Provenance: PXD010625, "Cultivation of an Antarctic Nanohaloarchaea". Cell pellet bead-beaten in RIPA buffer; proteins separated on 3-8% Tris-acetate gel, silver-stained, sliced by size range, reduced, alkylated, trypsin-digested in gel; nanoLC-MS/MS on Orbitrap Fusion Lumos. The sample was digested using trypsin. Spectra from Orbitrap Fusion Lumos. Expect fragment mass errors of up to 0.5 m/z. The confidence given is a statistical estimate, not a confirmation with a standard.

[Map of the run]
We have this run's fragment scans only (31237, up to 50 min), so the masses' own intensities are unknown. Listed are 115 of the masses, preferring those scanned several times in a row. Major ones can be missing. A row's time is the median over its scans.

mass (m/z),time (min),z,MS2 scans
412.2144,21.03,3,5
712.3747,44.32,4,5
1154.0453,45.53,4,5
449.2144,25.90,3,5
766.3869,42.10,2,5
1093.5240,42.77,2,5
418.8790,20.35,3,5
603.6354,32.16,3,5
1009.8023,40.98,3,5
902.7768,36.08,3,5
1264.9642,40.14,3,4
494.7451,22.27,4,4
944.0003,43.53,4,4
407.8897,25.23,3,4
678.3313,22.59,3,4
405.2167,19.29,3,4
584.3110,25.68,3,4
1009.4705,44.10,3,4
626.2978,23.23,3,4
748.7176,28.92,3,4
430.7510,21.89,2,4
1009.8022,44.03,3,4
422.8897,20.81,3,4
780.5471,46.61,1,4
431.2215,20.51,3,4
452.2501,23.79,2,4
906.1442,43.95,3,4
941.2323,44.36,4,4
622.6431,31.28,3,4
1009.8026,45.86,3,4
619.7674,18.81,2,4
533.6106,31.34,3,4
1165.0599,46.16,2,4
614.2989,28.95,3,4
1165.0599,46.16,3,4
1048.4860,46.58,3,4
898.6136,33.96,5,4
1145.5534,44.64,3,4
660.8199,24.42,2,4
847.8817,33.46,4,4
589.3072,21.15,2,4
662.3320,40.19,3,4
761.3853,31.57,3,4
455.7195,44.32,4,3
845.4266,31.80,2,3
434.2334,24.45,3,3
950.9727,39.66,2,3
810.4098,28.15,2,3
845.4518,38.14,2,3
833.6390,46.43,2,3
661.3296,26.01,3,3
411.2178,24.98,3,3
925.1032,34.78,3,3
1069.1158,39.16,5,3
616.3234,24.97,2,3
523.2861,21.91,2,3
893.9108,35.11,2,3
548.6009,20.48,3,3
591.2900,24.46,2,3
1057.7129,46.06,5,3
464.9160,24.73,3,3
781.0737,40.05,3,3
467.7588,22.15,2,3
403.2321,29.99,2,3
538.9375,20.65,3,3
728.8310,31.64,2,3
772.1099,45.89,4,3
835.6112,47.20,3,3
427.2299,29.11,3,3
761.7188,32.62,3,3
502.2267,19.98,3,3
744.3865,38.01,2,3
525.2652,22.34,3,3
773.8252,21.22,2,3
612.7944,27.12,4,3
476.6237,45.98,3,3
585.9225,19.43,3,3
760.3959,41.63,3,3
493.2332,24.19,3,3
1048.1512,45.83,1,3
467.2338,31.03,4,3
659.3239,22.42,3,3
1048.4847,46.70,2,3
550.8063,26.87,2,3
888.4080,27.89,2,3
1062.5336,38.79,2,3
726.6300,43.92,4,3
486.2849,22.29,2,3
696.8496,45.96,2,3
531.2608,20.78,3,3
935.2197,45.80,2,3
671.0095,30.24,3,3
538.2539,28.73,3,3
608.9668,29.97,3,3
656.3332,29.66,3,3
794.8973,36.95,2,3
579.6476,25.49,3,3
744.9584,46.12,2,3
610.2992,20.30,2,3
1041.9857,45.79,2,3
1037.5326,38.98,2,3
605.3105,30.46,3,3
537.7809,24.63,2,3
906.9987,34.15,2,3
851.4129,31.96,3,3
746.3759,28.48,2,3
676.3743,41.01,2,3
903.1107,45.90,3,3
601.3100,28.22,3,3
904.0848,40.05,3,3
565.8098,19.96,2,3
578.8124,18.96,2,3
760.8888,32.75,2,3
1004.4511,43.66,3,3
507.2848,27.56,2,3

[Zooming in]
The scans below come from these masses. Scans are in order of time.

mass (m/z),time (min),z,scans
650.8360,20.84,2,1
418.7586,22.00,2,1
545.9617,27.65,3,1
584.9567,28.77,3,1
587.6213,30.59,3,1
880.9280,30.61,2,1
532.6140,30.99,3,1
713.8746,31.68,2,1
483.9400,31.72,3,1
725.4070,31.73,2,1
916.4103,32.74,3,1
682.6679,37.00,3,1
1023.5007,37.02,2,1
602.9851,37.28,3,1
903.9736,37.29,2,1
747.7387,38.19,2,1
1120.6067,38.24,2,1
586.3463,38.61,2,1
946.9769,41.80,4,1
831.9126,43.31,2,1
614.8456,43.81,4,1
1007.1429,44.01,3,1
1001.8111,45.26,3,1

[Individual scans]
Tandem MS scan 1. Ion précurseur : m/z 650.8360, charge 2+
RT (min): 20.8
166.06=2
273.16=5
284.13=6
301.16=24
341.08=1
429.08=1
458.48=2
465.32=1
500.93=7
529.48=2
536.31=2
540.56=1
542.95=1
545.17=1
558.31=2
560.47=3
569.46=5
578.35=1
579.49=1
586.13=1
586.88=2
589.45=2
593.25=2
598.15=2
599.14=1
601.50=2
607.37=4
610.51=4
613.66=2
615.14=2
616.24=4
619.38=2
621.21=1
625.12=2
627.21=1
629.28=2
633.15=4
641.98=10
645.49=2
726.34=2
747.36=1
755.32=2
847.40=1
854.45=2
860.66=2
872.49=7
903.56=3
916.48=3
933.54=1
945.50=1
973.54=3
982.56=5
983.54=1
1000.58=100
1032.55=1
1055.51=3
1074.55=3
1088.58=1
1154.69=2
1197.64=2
Ion assignments: 903.56 -> y8, 1000.58 -> y9, 500.93 -> y9++, 301.16 -> b2, 1055.51 -> b9, 982.56 -> y9-H2O, 560.47 -> y10-H2O++, 284.13 -> b2-NH3, 273.16 -> a2, 641.98 -> prec-H2O++
Putative peptide: YHPGVTRDEVK (confidence 95%)

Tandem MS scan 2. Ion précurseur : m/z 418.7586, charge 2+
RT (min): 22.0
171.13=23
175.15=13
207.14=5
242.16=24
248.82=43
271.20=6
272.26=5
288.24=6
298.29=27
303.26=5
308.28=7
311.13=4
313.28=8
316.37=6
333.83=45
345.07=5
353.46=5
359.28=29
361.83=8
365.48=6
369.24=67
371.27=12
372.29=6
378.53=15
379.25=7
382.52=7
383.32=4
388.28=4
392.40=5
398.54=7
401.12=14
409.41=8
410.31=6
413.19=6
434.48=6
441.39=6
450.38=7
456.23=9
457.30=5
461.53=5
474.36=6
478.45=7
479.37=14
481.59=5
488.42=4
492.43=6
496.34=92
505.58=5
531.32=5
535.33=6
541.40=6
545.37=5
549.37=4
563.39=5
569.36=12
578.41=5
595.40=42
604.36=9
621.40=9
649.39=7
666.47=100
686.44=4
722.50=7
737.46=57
Ion assignments: 175.15 -> y1, 288.24 -> y2, 359.28 -> y3, 496.34 -> y4, 248.82 -> y4++, 595.40 -> y5, 298.29 -> y5++, 666.47 -> y6, 333.83 -> y6++, 737.46 -> y7, 369.24 -> y7++, 171.13 -> b2, 242.16 -> b3, 549.37 -> b6, 271.20 -> y2-NH3, 479.37 -> y4-NH3, 578.41 -> y5-NH3, 649.39 -> y6-NH3, 531.32 -> b6-H2O, 313.28 -> a4
Putative peptide: VAAVHAIR (confidence 99%)

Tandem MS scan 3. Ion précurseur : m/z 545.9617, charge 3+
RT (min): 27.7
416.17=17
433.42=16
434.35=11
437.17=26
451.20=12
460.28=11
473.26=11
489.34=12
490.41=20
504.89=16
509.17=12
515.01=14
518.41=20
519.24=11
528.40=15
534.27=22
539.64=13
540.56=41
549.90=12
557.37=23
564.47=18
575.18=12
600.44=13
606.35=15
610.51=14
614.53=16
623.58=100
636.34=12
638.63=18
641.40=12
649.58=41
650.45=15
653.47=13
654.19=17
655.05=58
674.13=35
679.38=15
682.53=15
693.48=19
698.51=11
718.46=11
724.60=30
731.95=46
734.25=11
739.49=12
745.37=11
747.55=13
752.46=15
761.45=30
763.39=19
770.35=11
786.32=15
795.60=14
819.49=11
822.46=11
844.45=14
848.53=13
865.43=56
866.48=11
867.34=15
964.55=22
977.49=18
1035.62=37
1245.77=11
Ion assignments: 679.38 -> y5, 865.43 -> y7, 433.42 -> y7++, 964.55 -> y8, 1035.62 -> y9, 518.41 -> y9++, 575.18 -> y10++, 1245.77 -> y11, 623.58 -> y11++, 674.13 -> y12++, 724.60 -> y13++, 745.37 -> b14++, 866.48 -> y7 isotope
Putative peptide: STTTPIAVGENVYRK (confidence 99%)

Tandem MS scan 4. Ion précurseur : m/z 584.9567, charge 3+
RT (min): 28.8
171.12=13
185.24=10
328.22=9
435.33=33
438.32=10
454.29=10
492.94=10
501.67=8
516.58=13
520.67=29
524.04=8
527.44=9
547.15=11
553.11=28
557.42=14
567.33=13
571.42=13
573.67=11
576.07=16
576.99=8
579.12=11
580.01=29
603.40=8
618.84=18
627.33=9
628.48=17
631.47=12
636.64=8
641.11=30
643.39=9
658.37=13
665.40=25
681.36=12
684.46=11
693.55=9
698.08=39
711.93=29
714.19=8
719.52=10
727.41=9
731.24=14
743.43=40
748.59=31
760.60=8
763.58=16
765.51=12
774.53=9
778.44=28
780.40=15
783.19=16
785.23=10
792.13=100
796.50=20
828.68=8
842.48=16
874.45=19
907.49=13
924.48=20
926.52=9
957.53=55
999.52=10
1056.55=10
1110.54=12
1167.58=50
Ion assignments: 438.32 -> y4, 681.36 -> y6, 796.50 -> y7, 924.48 -> y8, 1110.54 -> y9, 1167.58 -> y10, 641.11 -> y11++, 698.08 -> y12++, 748.59 -> y13++, 792.13 -> y14++, 171.12 -> b2, 643.39 -> b7, 957.53 -> b9, 658.37 -> b12++, 778.44 -> y7-H2O, 907.49 -> y8-NH3, 579.12 -> prec-H2O+++
Putative peptide: GLSTNIGWQDKDAYGK (confidence 99%)

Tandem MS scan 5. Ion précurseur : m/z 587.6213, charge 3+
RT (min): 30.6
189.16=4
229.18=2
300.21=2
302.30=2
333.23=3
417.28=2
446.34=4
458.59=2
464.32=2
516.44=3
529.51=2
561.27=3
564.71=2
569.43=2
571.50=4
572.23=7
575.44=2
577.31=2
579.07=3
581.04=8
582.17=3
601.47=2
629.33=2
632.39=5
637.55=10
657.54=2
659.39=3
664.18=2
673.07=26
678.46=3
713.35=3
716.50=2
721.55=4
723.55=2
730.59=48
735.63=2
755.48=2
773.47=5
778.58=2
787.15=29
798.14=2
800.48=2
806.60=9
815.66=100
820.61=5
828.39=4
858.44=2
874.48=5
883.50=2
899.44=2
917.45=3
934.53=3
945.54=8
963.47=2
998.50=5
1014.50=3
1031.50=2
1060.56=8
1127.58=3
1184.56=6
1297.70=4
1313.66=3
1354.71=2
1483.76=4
Ion assignments: 333.23 -> y3, 446.34 -> y4, 632.39 -> y6, 516.44 -> y9++, 581.04 -> y10++, 637.55 -> y11++, 673.07 -> y12++, 730.59 -> y13++, 787.15 -> y14++, 815.66 -> y15++, 189.16 -> b2, 302.30 -> b3, 417.28 -> b4, 1014.50 -> b9, 721.55 -> y13-H2O++, 806.60 -> y15-H2O++, 1297.70 -> b12-H2O
Putative peptide: MGLDALERQDGELGEK (confidence 99%)

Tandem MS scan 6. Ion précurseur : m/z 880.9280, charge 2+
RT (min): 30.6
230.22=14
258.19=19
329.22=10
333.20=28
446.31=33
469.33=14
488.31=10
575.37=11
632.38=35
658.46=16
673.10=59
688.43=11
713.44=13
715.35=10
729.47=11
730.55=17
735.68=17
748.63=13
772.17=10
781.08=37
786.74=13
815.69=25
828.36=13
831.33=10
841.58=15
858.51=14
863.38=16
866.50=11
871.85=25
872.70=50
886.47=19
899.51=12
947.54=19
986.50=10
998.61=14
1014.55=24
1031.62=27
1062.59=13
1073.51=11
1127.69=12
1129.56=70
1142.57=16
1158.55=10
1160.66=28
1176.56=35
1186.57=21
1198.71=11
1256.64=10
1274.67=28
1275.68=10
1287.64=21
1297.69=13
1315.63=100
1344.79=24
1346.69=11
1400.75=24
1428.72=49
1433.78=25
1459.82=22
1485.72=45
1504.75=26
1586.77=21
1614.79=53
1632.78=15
The same neutral mass as scan 5, in a different charge state and at about the same time. Shared peaks include that scan's b9, y3, y4, y6, y12++ and y15++.
Ion assignments: 333.20 -> y3, 446.31 -> y4, 575.37 -> y5, 632.38 -> y6, 1031.62 -> y9, 1160.66 -> y10, 1344.79 -> y12, 673.10 -> y12++, 1459.82 -> y13, 815.69 -> y15++, 488.31 -> b5, 886.47 -> b8, 1014.55 -> b9, 1129.56 -> b10, 1186.57 -> b11, 1315.63 -> b12, 658.46 -> b12++, 1428.72 -> b13, 1485.72 -> b14, 1614.79 -> b15, 258.19 -> y2-H2O, 729.47 -> y7-H2O, 1142.57 -> y10-H2O, 1256.64 -> y11-NH3, 1297.69 -> b12-H2O, 1158.55 -> a11, 1287.64 -> a12, 1400.75 -> a13, 1586.77 -> a15, 730.55 -> y13++ or b7, 858.51 -> a8 or y8-NH3, 871.85 -> prec-H2O++
Putative peptide: MGLDALERQDGELGEK (confidence 99%)

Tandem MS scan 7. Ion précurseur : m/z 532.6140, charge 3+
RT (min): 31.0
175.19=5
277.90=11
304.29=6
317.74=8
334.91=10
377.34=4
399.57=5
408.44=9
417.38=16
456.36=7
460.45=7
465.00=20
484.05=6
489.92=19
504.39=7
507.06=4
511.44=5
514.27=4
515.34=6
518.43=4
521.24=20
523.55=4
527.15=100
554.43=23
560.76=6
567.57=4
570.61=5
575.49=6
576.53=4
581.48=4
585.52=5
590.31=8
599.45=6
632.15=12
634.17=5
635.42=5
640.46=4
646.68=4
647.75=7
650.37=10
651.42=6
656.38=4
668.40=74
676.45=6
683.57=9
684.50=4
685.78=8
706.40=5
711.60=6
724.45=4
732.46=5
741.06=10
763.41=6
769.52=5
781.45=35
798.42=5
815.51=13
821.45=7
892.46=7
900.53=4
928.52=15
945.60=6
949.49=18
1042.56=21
Ion assignments: 175.19 -> y1, 304.29 -> y2, 417.38 -> y3, 554.43 -> y4, 277.90 -> y4++, 815.51 -> y6, 408.44 -> y6++, 599.45 -> y10++, 489.92 -> y12+++, 781.45 -> b7, 1042.56 -> b9, 711.60 -> b12++, 798.42 -> y6-NH3, 334.91 -> b6++ or y5++, 465.00 -> y7++ or b8++, 650.37 -> y5-H2O or b6-H2O, 668.40 -> y5 or b6, 928.52 -> y7 or b8
Putative peptide: ELRGPDLFNHLER (confidence 99%)

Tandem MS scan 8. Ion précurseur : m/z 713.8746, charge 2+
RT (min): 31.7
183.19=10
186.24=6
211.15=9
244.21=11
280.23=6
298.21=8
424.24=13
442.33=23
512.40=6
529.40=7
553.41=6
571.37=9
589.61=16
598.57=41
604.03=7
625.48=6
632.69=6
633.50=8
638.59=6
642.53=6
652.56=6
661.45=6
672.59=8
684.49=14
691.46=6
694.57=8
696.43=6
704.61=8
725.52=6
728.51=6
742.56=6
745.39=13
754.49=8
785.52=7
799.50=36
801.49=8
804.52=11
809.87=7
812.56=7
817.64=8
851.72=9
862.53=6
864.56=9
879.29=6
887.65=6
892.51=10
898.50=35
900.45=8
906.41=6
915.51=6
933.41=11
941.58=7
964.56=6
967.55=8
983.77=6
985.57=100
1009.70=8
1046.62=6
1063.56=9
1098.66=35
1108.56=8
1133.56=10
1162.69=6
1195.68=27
Ion assignments: 244.21 -> y2, 571.37 -> y5, 684.49 -> y6, 799.50 -> y7, 898.50 -> y8, 985.57 -> y9, 1098.66 -> y10, 1195.68 -> y11, 598.57 -> y11++, 529.40 -> b6, 553.41 -> y5-H2O, 589.61 -> y11-H2O++, 424.24 -> b5-H2O, 725.52 -> b8-H2O, 442.33 -> y4 or b5
Putative peptide: SGSPLSVDLEPTPK (confidence 99%)

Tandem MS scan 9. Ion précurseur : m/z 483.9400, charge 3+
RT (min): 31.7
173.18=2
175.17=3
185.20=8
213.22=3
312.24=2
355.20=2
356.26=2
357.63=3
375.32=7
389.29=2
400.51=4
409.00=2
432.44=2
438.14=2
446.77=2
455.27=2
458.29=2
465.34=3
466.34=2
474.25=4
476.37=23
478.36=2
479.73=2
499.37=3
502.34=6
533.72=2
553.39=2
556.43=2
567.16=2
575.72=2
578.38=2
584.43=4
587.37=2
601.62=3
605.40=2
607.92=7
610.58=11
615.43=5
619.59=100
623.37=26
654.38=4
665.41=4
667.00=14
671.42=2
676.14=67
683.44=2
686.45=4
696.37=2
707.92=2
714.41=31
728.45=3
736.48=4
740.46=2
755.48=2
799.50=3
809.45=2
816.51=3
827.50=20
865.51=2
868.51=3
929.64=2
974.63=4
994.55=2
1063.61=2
Ion assignments: 175.17 -> y1, 375.32 -> y3, 476.37 -> y4, 623.37 -> y5, 736.48 -> y6, 865.51 -> y7, 994.55 -> y8, 619.59 -> y10++, 676.14 -> y11++, 213.22 -> b2, 714.41 -> b6, 357.63 -> b6++, 827.50 -> b7, 974.63 -> b8, 458.29 -> y4-H2O, 605.40 -> y5-H2O, 610.58 -> y10-H2O++, 667.00 -> y11-H2O++, 185.20 -> a2
Putative peptide: VLSREEIFTSLR (confidence 99%)

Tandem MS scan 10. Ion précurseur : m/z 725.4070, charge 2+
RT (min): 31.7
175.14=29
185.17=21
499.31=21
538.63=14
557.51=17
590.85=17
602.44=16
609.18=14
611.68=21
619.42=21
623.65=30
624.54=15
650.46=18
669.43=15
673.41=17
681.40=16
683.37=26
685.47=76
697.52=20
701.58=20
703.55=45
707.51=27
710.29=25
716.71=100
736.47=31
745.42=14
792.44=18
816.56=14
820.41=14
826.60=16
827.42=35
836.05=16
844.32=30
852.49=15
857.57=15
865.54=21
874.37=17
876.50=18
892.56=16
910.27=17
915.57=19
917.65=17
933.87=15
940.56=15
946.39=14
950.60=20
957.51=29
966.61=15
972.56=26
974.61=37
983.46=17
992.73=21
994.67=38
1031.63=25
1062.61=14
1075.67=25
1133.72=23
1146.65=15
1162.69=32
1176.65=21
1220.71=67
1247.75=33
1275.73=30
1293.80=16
Same neutral mass as scan 9, at another charge and at about the same time. Recurring here: scan 9's b7, b8, y1, y6, y7, y8 and y10++.
Ion assignments: 175.14 -> y1, 736.47 -> y6, 865.54 -> y7, 994.67 -> y8, 619.42 -> y10++, 827.42 -> b7, 974.61 -> b8, 1075.67 -> b9, 1162.69 -> b10, 1275.73 -> b11, 1220.71 -> y10-NH3, 957.51 -> b8-NH3, 185.17 -> a2, 557.51 -> a5, 716.71 -> prec-H2O++
Putative peptide: VLSREEIFTSLR (confidence 99%)

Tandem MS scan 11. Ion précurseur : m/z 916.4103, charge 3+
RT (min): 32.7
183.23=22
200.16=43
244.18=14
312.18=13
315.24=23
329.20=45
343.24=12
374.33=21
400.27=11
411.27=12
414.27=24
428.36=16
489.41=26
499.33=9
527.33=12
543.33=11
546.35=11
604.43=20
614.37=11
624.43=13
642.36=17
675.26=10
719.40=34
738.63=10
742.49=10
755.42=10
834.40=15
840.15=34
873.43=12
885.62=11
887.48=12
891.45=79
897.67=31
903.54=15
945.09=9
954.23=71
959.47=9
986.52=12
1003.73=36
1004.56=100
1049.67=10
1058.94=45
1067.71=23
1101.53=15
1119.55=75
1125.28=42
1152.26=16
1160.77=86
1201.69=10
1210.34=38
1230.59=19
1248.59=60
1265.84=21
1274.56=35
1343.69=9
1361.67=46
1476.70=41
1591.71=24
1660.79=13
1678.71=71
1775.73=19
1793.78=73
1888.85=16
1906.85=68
Ion assignments: 374.33 -> y3, 489.41 -> y4, 604.43 -> y5, 719.40 -> y6, 834.40 -> y7, 891.45 -> y8, 1004.56 -> y9, 1119.55 -> y10, 1248.59 -> y11, 1361.67 -> y12, 1476.70 -> y13, 1591.71 -> y14, 1678.71 -> y15, 840.15 -> y15++, 1793.78 -> y16, 897.67 -> y16++, 1906.85 -> y17, 954.23 -> y17++, 1003.73 -> y18++, 1067.71 -> y19++, 1125.28 -> y20++, 1160.77 -> y21++, 1210.34 -> y22++, 1274.56 -> y23++, 200.16 -> b2, 329.20 -> b3, 428.36 -> b4, 499.33 -> b5, 614.37 -> b6, 742.49 -> b7, 873.43 -> y8-H2O, 986.52 -> y9-H2O, 1101.53 -> y10-H2O, 1230.59 -> y11-H2O, 1343.69 -> y12-H2O, 1660.79 -> y15-H2O, 1775.73 -> y16-H2O, 1888.85 -> y17-H2O, 945.09 -> y17-H2O++, 183.23 -> b2-NH3, 312.18 -> b3-NH3, 411.27 -> b4-NH3, 400.27 -> a4, 1265.84 -> b23++ or y23-H2O++
Putative peptide: AQEVADQVLDSDDLEDLGDDDDRAK (confidence 99%)

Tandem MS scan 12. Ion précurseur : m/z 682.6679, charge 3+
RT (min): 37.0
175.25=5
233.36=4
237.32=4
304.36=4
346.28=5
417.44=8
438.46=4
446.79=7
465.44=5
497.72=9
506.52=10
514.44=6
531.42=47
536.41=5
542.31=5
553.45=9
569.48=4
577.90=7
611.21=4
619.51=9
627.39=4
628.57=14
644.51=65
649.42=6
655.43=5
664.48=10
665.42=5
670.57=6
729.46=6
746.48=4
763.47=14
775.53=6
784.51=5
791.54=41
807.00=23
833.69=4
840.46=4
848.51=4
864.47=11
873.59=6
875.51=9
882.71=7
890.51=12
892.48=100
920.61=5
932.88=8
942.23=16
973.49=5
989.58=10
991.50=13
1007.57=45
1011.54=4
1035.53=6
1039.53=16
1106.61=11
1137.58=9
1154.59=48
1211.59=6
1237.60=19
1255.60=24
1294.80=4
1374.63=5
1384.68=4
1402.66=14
Ion assignments: 175.25 -> y1, 304.36 -> y2, 417.44 -> y3, 531.42 -> y4, 644.51 -> y5, 791.54 -> y6, 1007.57 -> y8, 942.23 -> y15++, 536.41 -> b4, 649.42 -> b5, 763.47 -> b6, 1039.53 -> b8, 1255.60 -> b10, 1402.66 -> b11, 627.39 -> y5-NH3, 989.58 -> y8-H2O, 746.48 -> b6-NH3, 1237.60 -> b10-H2O, 619.51 -> b10-H2O++, 1384.68 -> b11-H2O, 864.47 -> a7, 628.57 -> b10++ or y15+++, 875.51 -> y7-NH3 or b7-NH3, 892.48 -> b7 or y7, 1137.58 -> y9-NH3 or b9-NH3, 1154.59 -> y9 or b9
Putative peptide: YTDRLNEFDTFLNIER (confidence 99%)

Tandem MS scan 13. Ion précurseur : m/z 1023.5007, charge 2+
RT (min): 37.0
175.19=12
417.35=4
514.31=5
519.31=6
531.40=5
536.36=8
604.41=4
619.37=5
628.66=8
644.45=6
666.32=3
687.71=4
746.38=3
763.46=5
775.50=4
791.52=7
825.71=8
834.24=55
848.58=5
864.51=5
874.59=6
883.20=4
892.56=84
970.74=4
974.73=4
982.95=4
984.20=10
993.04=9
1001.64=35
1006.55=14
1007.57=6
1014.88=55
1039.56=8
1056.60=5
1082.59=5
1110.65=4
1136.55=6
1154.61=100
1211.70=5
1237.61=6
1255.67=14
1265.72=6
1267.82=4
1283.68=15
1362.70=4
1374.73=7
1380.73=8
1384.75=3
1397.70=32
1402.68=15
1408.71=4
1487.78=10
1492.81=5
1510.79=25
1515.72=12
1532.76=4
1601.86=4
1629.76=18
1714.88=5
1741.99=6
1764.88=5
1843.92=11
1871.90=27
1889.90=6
The same neutral mass as scan 12, in a different charge state and at about the same time. Recurring here: scan 12's b8, b10, b11, y1, y3, y4, y5 and y6.
Ion assignments: 175.19 -> y1, 417.35 -> y3, 531.40 -> y4, 644.45 -> y5, 791.52 -> y6, 892.56 -> y7, 1154.61 -> y9, 1283.68 -> y10, 1397.70 -> y11, 1510.79 -> y12, 834.24 -> y13++, 536.36 -> b4, 763.46 -> b6, 1039.56 -> b8, 1255.67 -> b10, 1402.68 -> b11, 1515.72 -> b12, 1629.76 -> b13, 1871.90 -> b15, 514.31 -> y4-NH3, 1265.72 -> y10-H2O, 1380.73 -> y11-NH3, 1492.81 -> y12-H2O, 1764.88 -> y14-NH3, 519.31 -> b4-NH3, 746.38 -> b6-NH3, 1237.61 -> b10-H2O, 1384.75 -> b11-H2O, 864.51 -> a7, 1374.73 -> a11, 1487.78 -> a12, 1601.86 -> a13, 1714.88 -> a14, 1843.92 -> a15, 1014.88 -> prec-H2O++
Putative peptide: YTDRLNEFDTFLNIER (confidence 99%)

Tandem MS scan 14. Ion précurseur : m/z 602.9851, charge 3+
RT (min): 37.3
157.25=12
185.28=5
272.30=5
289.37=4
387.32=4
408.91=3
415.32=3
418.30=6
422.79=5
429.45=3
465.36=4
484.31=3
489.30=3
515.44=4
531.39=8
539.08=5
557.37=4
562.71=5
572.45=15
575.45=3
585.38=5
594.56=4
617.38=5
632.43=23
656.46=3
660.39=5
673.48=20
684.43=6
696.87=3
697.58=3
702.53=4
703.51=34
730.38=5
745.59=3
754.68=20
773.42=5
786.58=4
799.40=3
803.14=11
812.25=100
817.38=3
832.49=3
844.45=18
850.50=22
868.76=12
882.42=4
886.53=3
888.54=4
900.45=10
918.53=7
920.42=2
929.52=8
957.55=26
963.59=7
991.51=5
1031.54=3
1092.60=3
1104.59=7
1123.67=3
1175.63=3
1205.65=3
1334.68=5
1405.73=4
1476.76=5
Ion assignments: 289.37 -> y3, 418.30 -> y4, 531.39 -> y5, 632.43 -> y6, 703.51 -> y7, 850.50 -> y8, 963.59 -> y9, 1123.67 -> y10, 696.87 -> y12++, 754.68 -> y13++, 812.25 -> y14++, 868.76 -> y15++, 185.28 -> b2, 415.32 -> b4, 684.43 -> b6, 844.45 -> b7, 422.79 -> b7++, 957.55 -> b8, 1104.59 -> b9, 1175.63 -> b10, 832.49 -> y8-H2O, 803.14 -> y14-H2O++, 157.25 -> a2, 656.46 -> a6, 929.52 -> a8
Putative peptide: ALDDRIC(cam)LFATLEAAK (confidence 99%)

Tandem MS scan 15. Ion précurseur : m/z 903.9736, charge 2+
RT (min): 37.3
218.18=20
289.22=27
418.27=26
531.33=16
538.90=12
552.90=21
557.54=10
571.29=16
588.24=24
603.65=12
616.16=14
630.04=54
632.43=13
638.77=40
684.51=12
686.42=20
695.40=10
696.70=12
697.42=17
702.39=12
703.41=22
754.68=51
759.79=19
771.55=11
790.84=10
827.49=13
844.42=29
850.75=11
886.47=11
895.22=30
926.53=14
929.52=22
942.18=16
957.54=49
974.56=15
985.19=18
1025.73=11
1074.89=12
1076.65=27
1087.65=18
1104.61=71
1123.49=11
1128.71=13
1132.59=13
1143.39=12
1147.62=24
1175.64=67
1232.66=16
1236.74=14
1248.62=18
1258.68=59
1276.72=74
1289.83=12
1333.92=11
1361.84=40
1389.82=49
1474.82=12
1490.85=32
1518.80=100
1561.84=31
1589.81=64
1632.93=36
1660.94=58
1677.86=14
The same neutral mass as scan 14, at another charge and at about the same time. Recurring here: that scan's b10, y3, y4, y5, y6, y7, y10 and y13++.
Ion assignments: 218.18 -> y2, 289.22 -> y3, 418.27 -> y4, 531.33 -> y5, 632.43 -> y6, 703.41 -> y7, 1123.49 -> y10, 1236.74 -> y11, 754.68 -> y13++, 571.29 -> b5, 684.51 -> b6, 844.42 -> b7, 957.54 -> b8, 1104.61 -> b9, 552.90 -> b9++, 1175.64 -> b10, 1276.72 -> b11, 638.77 -> b11++, 1389.82 -> b12, 695.40 -> b12++, 1518.80 -> b13, 1589.81 -> b14, 1660.94 -> b15, 686.42 -> y7-NH3, 827.49 -> b7-NH3, 1087.65 -> b9-NH3, 1258.68 -> b11-H2O, 929.52 -> a8, 1076.65 -> a9, 1147.62 -> a10, 1490.85 -> y13-NH3 or a13, 895.22 -> prec-H2O++
Putative peptide: ALDDRIC(cam)LFATLEAAK (confidence 99%)

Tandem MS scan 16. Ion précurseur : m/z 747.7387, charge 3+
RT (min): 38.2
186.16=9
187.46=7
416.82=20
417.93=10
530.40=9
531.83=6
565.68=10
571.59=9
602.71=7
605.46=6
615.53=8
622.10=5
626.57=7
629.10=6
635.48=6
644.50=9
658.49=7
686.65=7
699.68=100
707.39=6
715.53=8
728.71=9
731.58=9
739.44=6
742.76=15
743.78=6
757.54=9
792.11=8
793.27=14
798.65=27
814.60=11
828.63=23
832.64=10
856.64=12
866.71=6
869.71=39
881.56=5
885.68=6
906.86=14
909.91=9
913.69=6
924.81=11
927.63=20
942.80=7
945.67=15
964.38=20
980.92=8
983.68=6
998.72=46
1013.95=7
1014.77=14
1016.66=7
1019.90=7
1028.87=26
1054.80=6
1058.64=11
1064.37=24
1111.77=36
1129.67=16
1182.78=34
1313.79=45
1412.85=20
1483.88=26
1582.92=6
Ion assignments: 699.68 -> y6, 798.65 -> y7, 869.71 -> y8, 998.72 -> y9, 1111.77 -> y10, 1182.78 -> y11, 1313.79 -> y12, 1412.85 -> y13, 1483.88 -> y14, 742.76 -> y14++, 1582.92 -> y15, 792.11 -> y15++, 906.86 -> y18++, 964.38 -> y19++, 1028.87 -> y20++, 1064.37 -> y21++, 530.40 -> b5, 658.49 -> b7, 757.54 -> b8, 828.63 -> b9, 927.63 -> b10, 1058.64 -> b11, 1129.67 -> b12, 565.68 -> b12++, 622.10 -> b13++, 686.65 -> b14++, 739.44 -> b8-H2O
Putative peptide: IAEDTGAVAVMALEAVPADIRK as its M+1 isotope (confidence 99%)

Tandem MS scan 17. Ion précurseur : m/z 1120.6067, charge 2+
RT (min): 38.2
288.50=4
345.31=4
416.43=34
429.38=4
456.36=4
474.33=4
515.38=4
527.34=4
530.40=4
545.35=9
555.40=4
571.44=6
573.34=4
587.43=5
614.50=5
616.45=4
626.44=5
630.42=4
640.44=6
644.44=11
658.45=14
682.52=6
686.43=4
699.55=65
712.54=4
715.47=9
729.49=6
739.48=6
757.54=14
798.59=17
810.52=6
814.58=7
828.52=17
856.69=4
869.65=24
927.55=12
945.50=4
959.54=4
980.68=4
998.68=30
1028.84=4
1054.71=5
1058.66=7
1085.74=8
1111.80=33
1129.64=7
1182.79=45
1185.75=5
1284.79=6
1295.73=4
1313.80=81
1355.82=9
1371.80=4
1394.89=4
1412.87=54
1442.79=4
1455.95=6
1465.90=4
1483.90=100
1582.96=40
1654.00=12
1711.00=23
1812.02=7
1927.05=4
Ion assignments: 416.43 -> y3, 699.55 -> y6, 798.59 -> y7, 869.65 -> y8, 998.68 -> y9, 1182.79 -> y11, 1313.80 -> y12, 1412.87 -> y13, 1483.90 -> y14, 1582.96 -> y15, 1654.00 -> y16, 1711.00 -> y17, 1812.02 -> y18, 1927.05 -> y19, 1028.84 -> y20++, 429.38 -> b4, 530.40 -> b5, 587.43 -> b6, 658.45 -> b7, 757.54 -> b8, 828.52 -> b9, 927.55 -> b10, 1058.66 -> b11, 1129.64 -> b12, 1371.80 -> b14, 1442.79 -> b15, 682.52 -> y6-NH3, 980.68 -> y9-H2O, 1295.73 -> y12-H2O, 1394.89 -> y13-H2O, 1465.90 -> y14-H2O, 640.44 -> b7-H2O, 739.48 -> b8-H2O, 810.52 -> b9-H2O, 630.42 -> a7, 729.49 -> a8
Putative peptide: IAEDTGAVAVMALEAVPADIRK (confidence 99%)

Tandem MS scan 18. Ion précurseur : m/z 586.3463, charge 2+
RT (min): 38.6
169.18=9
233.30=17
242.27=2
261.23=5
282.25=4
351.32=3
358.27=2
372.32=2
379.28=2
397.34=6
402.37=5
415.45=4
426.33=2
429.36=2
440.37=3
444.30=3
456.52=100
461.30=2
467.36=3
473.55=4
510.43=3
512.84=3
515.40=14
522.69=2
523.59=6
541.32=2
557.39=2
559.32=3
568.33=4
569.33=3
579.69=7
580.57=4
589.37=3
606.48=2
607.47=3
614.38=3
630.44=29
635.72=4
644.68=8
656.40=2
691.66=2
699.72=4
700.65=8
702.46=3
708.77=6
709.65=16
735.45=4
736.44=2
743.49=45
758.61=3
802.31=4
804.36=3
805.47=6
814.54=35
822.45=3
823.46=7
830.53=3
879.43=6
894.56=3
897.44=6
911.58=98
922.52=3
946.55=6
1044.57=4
Ion assignments: 402.37 -> y3, 515.40 -> y4, 630.44 -> y5, 743.49 -> y6, 372.32 -> y6++, 814.54 -> y7, 911.58 -> y8, 456.52 -> y8++, 512.84 -> y9++, 261.23 -> b2, 358.27 -> b3, 429.36 -> b4, 894.56 -> y8-NH3, 233.30 -> a2
Putative peptide: FLPAIDLLNR (confidence 99%)

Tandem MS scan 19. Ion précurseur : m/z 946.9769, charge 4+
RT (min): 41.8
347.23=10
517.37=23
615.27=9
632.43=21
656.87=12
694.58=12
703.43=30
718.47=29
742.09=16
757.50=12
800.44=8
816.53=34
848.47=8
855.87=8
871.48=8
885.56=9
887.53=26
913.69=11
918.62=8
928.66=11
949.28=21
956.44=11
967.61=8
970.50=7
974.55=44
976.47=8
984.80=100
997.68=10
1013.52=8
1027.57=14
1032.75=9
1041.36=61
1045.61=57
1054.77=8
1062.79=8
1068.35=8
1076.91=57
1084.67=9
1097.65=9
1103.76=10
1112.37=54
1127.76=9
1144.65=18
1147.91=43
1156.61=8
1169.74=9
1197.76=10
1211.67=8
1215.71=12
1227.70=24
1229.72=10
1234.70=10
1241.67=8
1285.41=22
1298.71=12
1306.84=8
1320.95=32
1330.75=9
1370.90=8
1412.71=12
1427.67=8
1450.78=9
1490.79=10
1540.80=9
Ion assignments: 517.37 -> y5, 632.43 -> y6, 703.43 -> y7, 816.53 -> y8, 887.53 -> y9, 974.55 -> y10, 1045.61 -> y11, 1144.65 -> y12, 1215.71 -> y13, 1330.75 -> y14, 1490.79 -> y15, 967.61 -> y29+++, 757.50 -> b8, 885.56 -> b9, 913.69 -> b17++, 949.28 -> b18++, 984.80 -> b19++, 1041.36 -> b20++, 694.58 -> b20+++, 1076.91 -> b21++, 718.47 -> b21+++, 1112.37 -> b22++, 1147.91 -> b23++, 1227.70 -> b24++, 1285.41 -> b25++, 1320.95 -> b26++, 615.27 -> y6-NH3, 1027.57 -> y11-H2O, 1197.76 -> y13-H2O, 1234.70 -> b12-H2O, 1127.76 -> a11, 742.09 -> b14++ or b22+++
Putative peptide: LGGSLITDKNRPETLDDAALAAAC(cam)DAVASALADGAVDR as its M+1 isotope (confidence 95%)

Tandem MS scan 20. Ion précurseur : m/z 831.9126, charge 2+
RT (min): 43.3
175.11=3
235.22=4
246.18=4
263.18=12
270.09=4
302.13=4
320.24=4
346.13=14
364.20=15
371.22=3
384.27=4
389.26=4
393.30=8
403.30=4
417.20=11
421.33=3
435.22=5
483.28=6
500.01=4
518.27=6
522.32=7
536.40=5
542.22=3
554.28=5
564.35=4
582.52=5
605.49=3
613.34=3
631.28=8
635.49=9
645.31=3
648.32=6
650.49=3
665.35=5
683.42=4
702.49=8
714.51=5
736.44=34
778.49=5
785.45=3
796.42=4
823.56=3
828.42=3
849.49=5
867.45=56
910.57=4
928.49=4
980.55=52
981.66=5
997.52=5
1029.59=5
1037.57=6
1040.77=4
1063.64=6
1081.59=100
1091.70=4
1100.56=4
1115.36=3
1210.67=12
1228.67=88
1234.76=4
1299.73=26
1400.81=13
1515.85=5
Ion assignments: 175.11 -> y1, 246.18 -> y2, 393.30 -> y3, 522.32 -> y4, 635.49 -> y5, 736.44 -> y6, 867.45 -> y7, 980.55 -> y8, 1081.59 -> y9, 1228.67 -> y10, 1299.73 -> y11, 650.49 -> y11++, 1400.81 -> y12, 1515.85 -> y13, 263.18 -> b2, 364.20 -> b3, 435.22 -> b4, 683.42 -> b6, 796.42 -> b7, 849.49 -> y7-H2O, 1063.64 -> y9-H2O, 1210.67 -> y10-H2O, 346.13 -> b3-H2O, 417.20 -> b4-H2O, 564.35 -> b5-H2O, 665.35 -> b6-H2O, 778.49 -> b7-H2O, 235.22 -> a2, 554.28 -> a5, 981.66 -> y8 isotope
Putative peptide: FDTAFTLMTLEFAR (confidence 99%)

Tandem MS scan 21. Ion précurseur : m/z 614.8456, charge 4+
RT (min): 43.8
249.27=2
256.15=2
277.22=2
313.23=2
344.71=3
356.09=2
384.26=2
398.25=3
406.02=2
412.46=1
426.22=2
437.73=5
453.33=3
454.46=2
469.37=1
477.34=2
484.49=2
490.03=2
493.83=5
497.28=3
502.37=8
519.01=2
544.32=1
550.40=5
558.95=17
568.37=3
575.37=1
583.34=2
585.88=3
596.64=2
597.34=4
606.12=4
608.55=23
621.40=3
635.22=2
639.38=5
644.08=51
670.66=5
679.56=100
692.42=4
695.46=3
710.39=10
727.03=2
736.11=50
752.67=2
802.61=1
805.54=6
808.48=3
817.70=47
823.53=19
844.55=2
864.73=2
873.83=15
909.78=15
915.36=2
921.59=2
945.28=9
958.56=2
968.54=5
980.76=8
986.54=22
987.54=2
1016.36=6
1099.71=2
Ion assignments: 344.71 -> y5++, 437.73 -> y7++, 502.37 -> y8++, 558.95 -> y9++, 608.55 -> y10++, 644.08 -> y11++, 679.56 -> y12++, 736.11 -> y13++, 817.70 -> y14++, 873.83 -> y15++, 909.78 -> y16++, 945.28 -> y17++, 980.76 -> y18++, 256.15 -> b3, 313.23 -> b4, 426.22 -> b5, 497.28 -> b6, 568.37 -> b7, 639.38 -> b8, 710.39 -> b9, 823.53 -> b10, 986.54 -> b11, 585.88 -> b13++, 808.48 -> y14-H2O++, 692.42 -> b9-H2O, 805.54 -> b10-H2O, 968.54 -> b11-H2O, 398.25 -> a5, 987.54 -> b11 isotope
Putative peptide: GPTGIAAAALYIAAVLEGEKRTQR (confidence 99%)

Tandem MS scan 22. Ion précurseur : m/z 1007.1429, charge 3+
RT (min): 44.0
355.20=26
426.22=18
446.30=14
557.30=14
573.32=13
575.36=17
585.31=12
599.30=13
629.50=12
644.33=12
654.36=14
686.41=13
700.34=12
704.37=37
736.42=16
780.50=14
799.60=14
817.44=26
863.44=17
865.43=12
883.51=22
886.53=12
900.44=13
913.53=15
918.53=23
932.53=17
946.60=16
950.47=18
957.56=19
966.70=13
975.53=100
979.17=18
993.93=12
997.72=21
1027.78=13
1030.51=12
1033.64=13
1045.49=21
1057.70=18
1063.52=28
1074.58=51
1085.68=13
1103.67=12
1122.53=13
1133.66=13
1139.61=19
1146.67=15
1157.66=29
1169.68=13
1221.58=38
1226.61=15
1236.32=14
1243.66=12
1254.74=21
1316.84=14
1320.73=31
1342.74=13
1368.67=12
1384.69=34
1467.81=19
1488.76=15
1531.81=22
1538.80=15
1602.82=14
Ion assignments: 446.30 -> y4, 575.36 -> y5, 704.37 -> y6, 817.44 -> y7, 918.53 -> y8, 975.53 -> y9, 1074.58 -> y10, 1221.58 -> y11, 1384.69 -> y12, 1531.81 -> y13, 1602.82 -> y14, 979.17 -> y17++, 1368.67 -> y24++, 585.31 -> b6, 863.44 -> b8, 950.47 -> b9, 1063.52 -> b10, 1488.76 -> b14, 957.56 -> y9-H2O, 1045.49 -> b10-H2O, 700.34 -> b13-H2O++, 557.30 -> y5-H2O or a6
Putative peptide: GILDGEYDSLPEQAFYM(ox)VGTIEEAVEK (confidence 99%)

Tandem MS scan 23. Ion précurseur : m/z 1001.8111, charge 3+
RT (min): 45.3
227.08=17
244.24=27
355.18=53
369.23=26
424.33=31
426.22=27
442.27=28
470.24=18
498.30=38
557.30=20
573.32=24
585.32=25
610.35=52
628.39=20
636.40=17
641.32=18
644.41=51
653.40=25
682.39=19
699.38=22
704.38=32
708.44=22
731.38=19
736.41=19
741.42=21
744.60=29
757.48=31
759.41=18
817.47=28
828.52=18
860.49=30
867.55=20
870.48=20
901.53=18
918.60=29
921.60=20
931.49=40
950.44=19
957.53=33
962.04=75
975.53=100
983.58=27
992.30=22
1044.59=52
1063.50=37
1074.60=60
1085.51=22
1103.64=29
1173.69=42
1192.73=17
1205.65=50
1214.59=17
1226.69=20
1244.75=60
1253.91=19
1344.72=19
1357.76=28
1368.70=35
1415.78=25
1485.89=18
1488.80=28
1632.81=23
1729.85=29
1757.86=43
Relative to scan 22, the neutral mass is about 16.00 Da lighter. Shared peaks include scan 22's b9, b10, b14, y6, y7, y8, y9 and y10. Moved by the same mass: that scan's y11 to 1205.65, y12 to 1368.70.
Ion assignments: 704.38 -> y6, 817.47 -> y7, 918.60 -> y8, 975.53 -> y9, 1074.60 -> y10, 1205.65 -> y11, 1368.70 -> y12, 585.32 -> b6, 950.44 -> b9, 1063.50 -> b10, 1488.80 -> b14, 901.53 -> y8-NH3, 957.53 -> y9-H2O, 962.04 -> y17-H2O++, 557.30 -> y5-H2O or a6
Putative peptide: GILDGEYDSLPEQAFYMVGTIEEAVEK (confidence 90%)

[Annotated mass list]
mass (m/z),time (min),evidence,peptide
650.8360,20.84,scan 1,YHPGVTRDEVK
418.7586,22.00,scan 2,VAAVHAIR
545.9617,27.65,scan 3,STTTPIAVGENVYRK
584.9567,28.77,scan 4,GLSTNIGWQDKDAYGK
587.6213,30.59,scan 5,MGLDALERQDGELGEK
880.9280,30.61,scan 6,MGLDALERQDGELGEK
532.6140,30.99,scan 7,ELRGPDLFNHLER
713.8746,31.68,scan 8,SGSPLSVDLEPTPK
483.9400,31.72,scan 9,VLSREEIFTSLR
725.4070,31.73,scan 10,VLSREEIFTSLR
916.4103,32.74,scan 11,AQEVADQVLDSDDLEDLGDDDDRAK
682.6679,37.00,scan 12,YTDRLNEFDTFLNIER
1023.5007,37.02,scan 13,YTDRLNEFDTFLNIER
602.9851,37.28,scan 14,ALDDRIC(cam)LFATLEAAK
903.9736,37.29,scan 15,ALDDRIC(cam)LFATLEAAK
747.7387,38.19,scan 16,IAEDTGAVAVMALEAVPADIRK as its M+1 isotope
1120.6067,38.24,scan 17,IAEDTGAVAVMALEAVPADIRK
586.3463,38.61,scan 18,FLPAIDLLNR
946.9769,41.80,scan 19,LGGSLITDKNRPETLDDAALAAAC(cam)DAVASALADGAVDR as its M+1 isotope
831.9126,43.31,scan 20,FDTAFTLMTLEFAR
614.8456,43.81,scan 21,GPTGIAAAALYIAAVLEGEKRTQR
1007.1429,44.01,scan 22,GILDGEYDSLPEQAFYM(ox)VGTIEEAVEK
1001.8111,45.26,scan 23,GILDGEYDSLPEQAFYMVGTIEEAVEK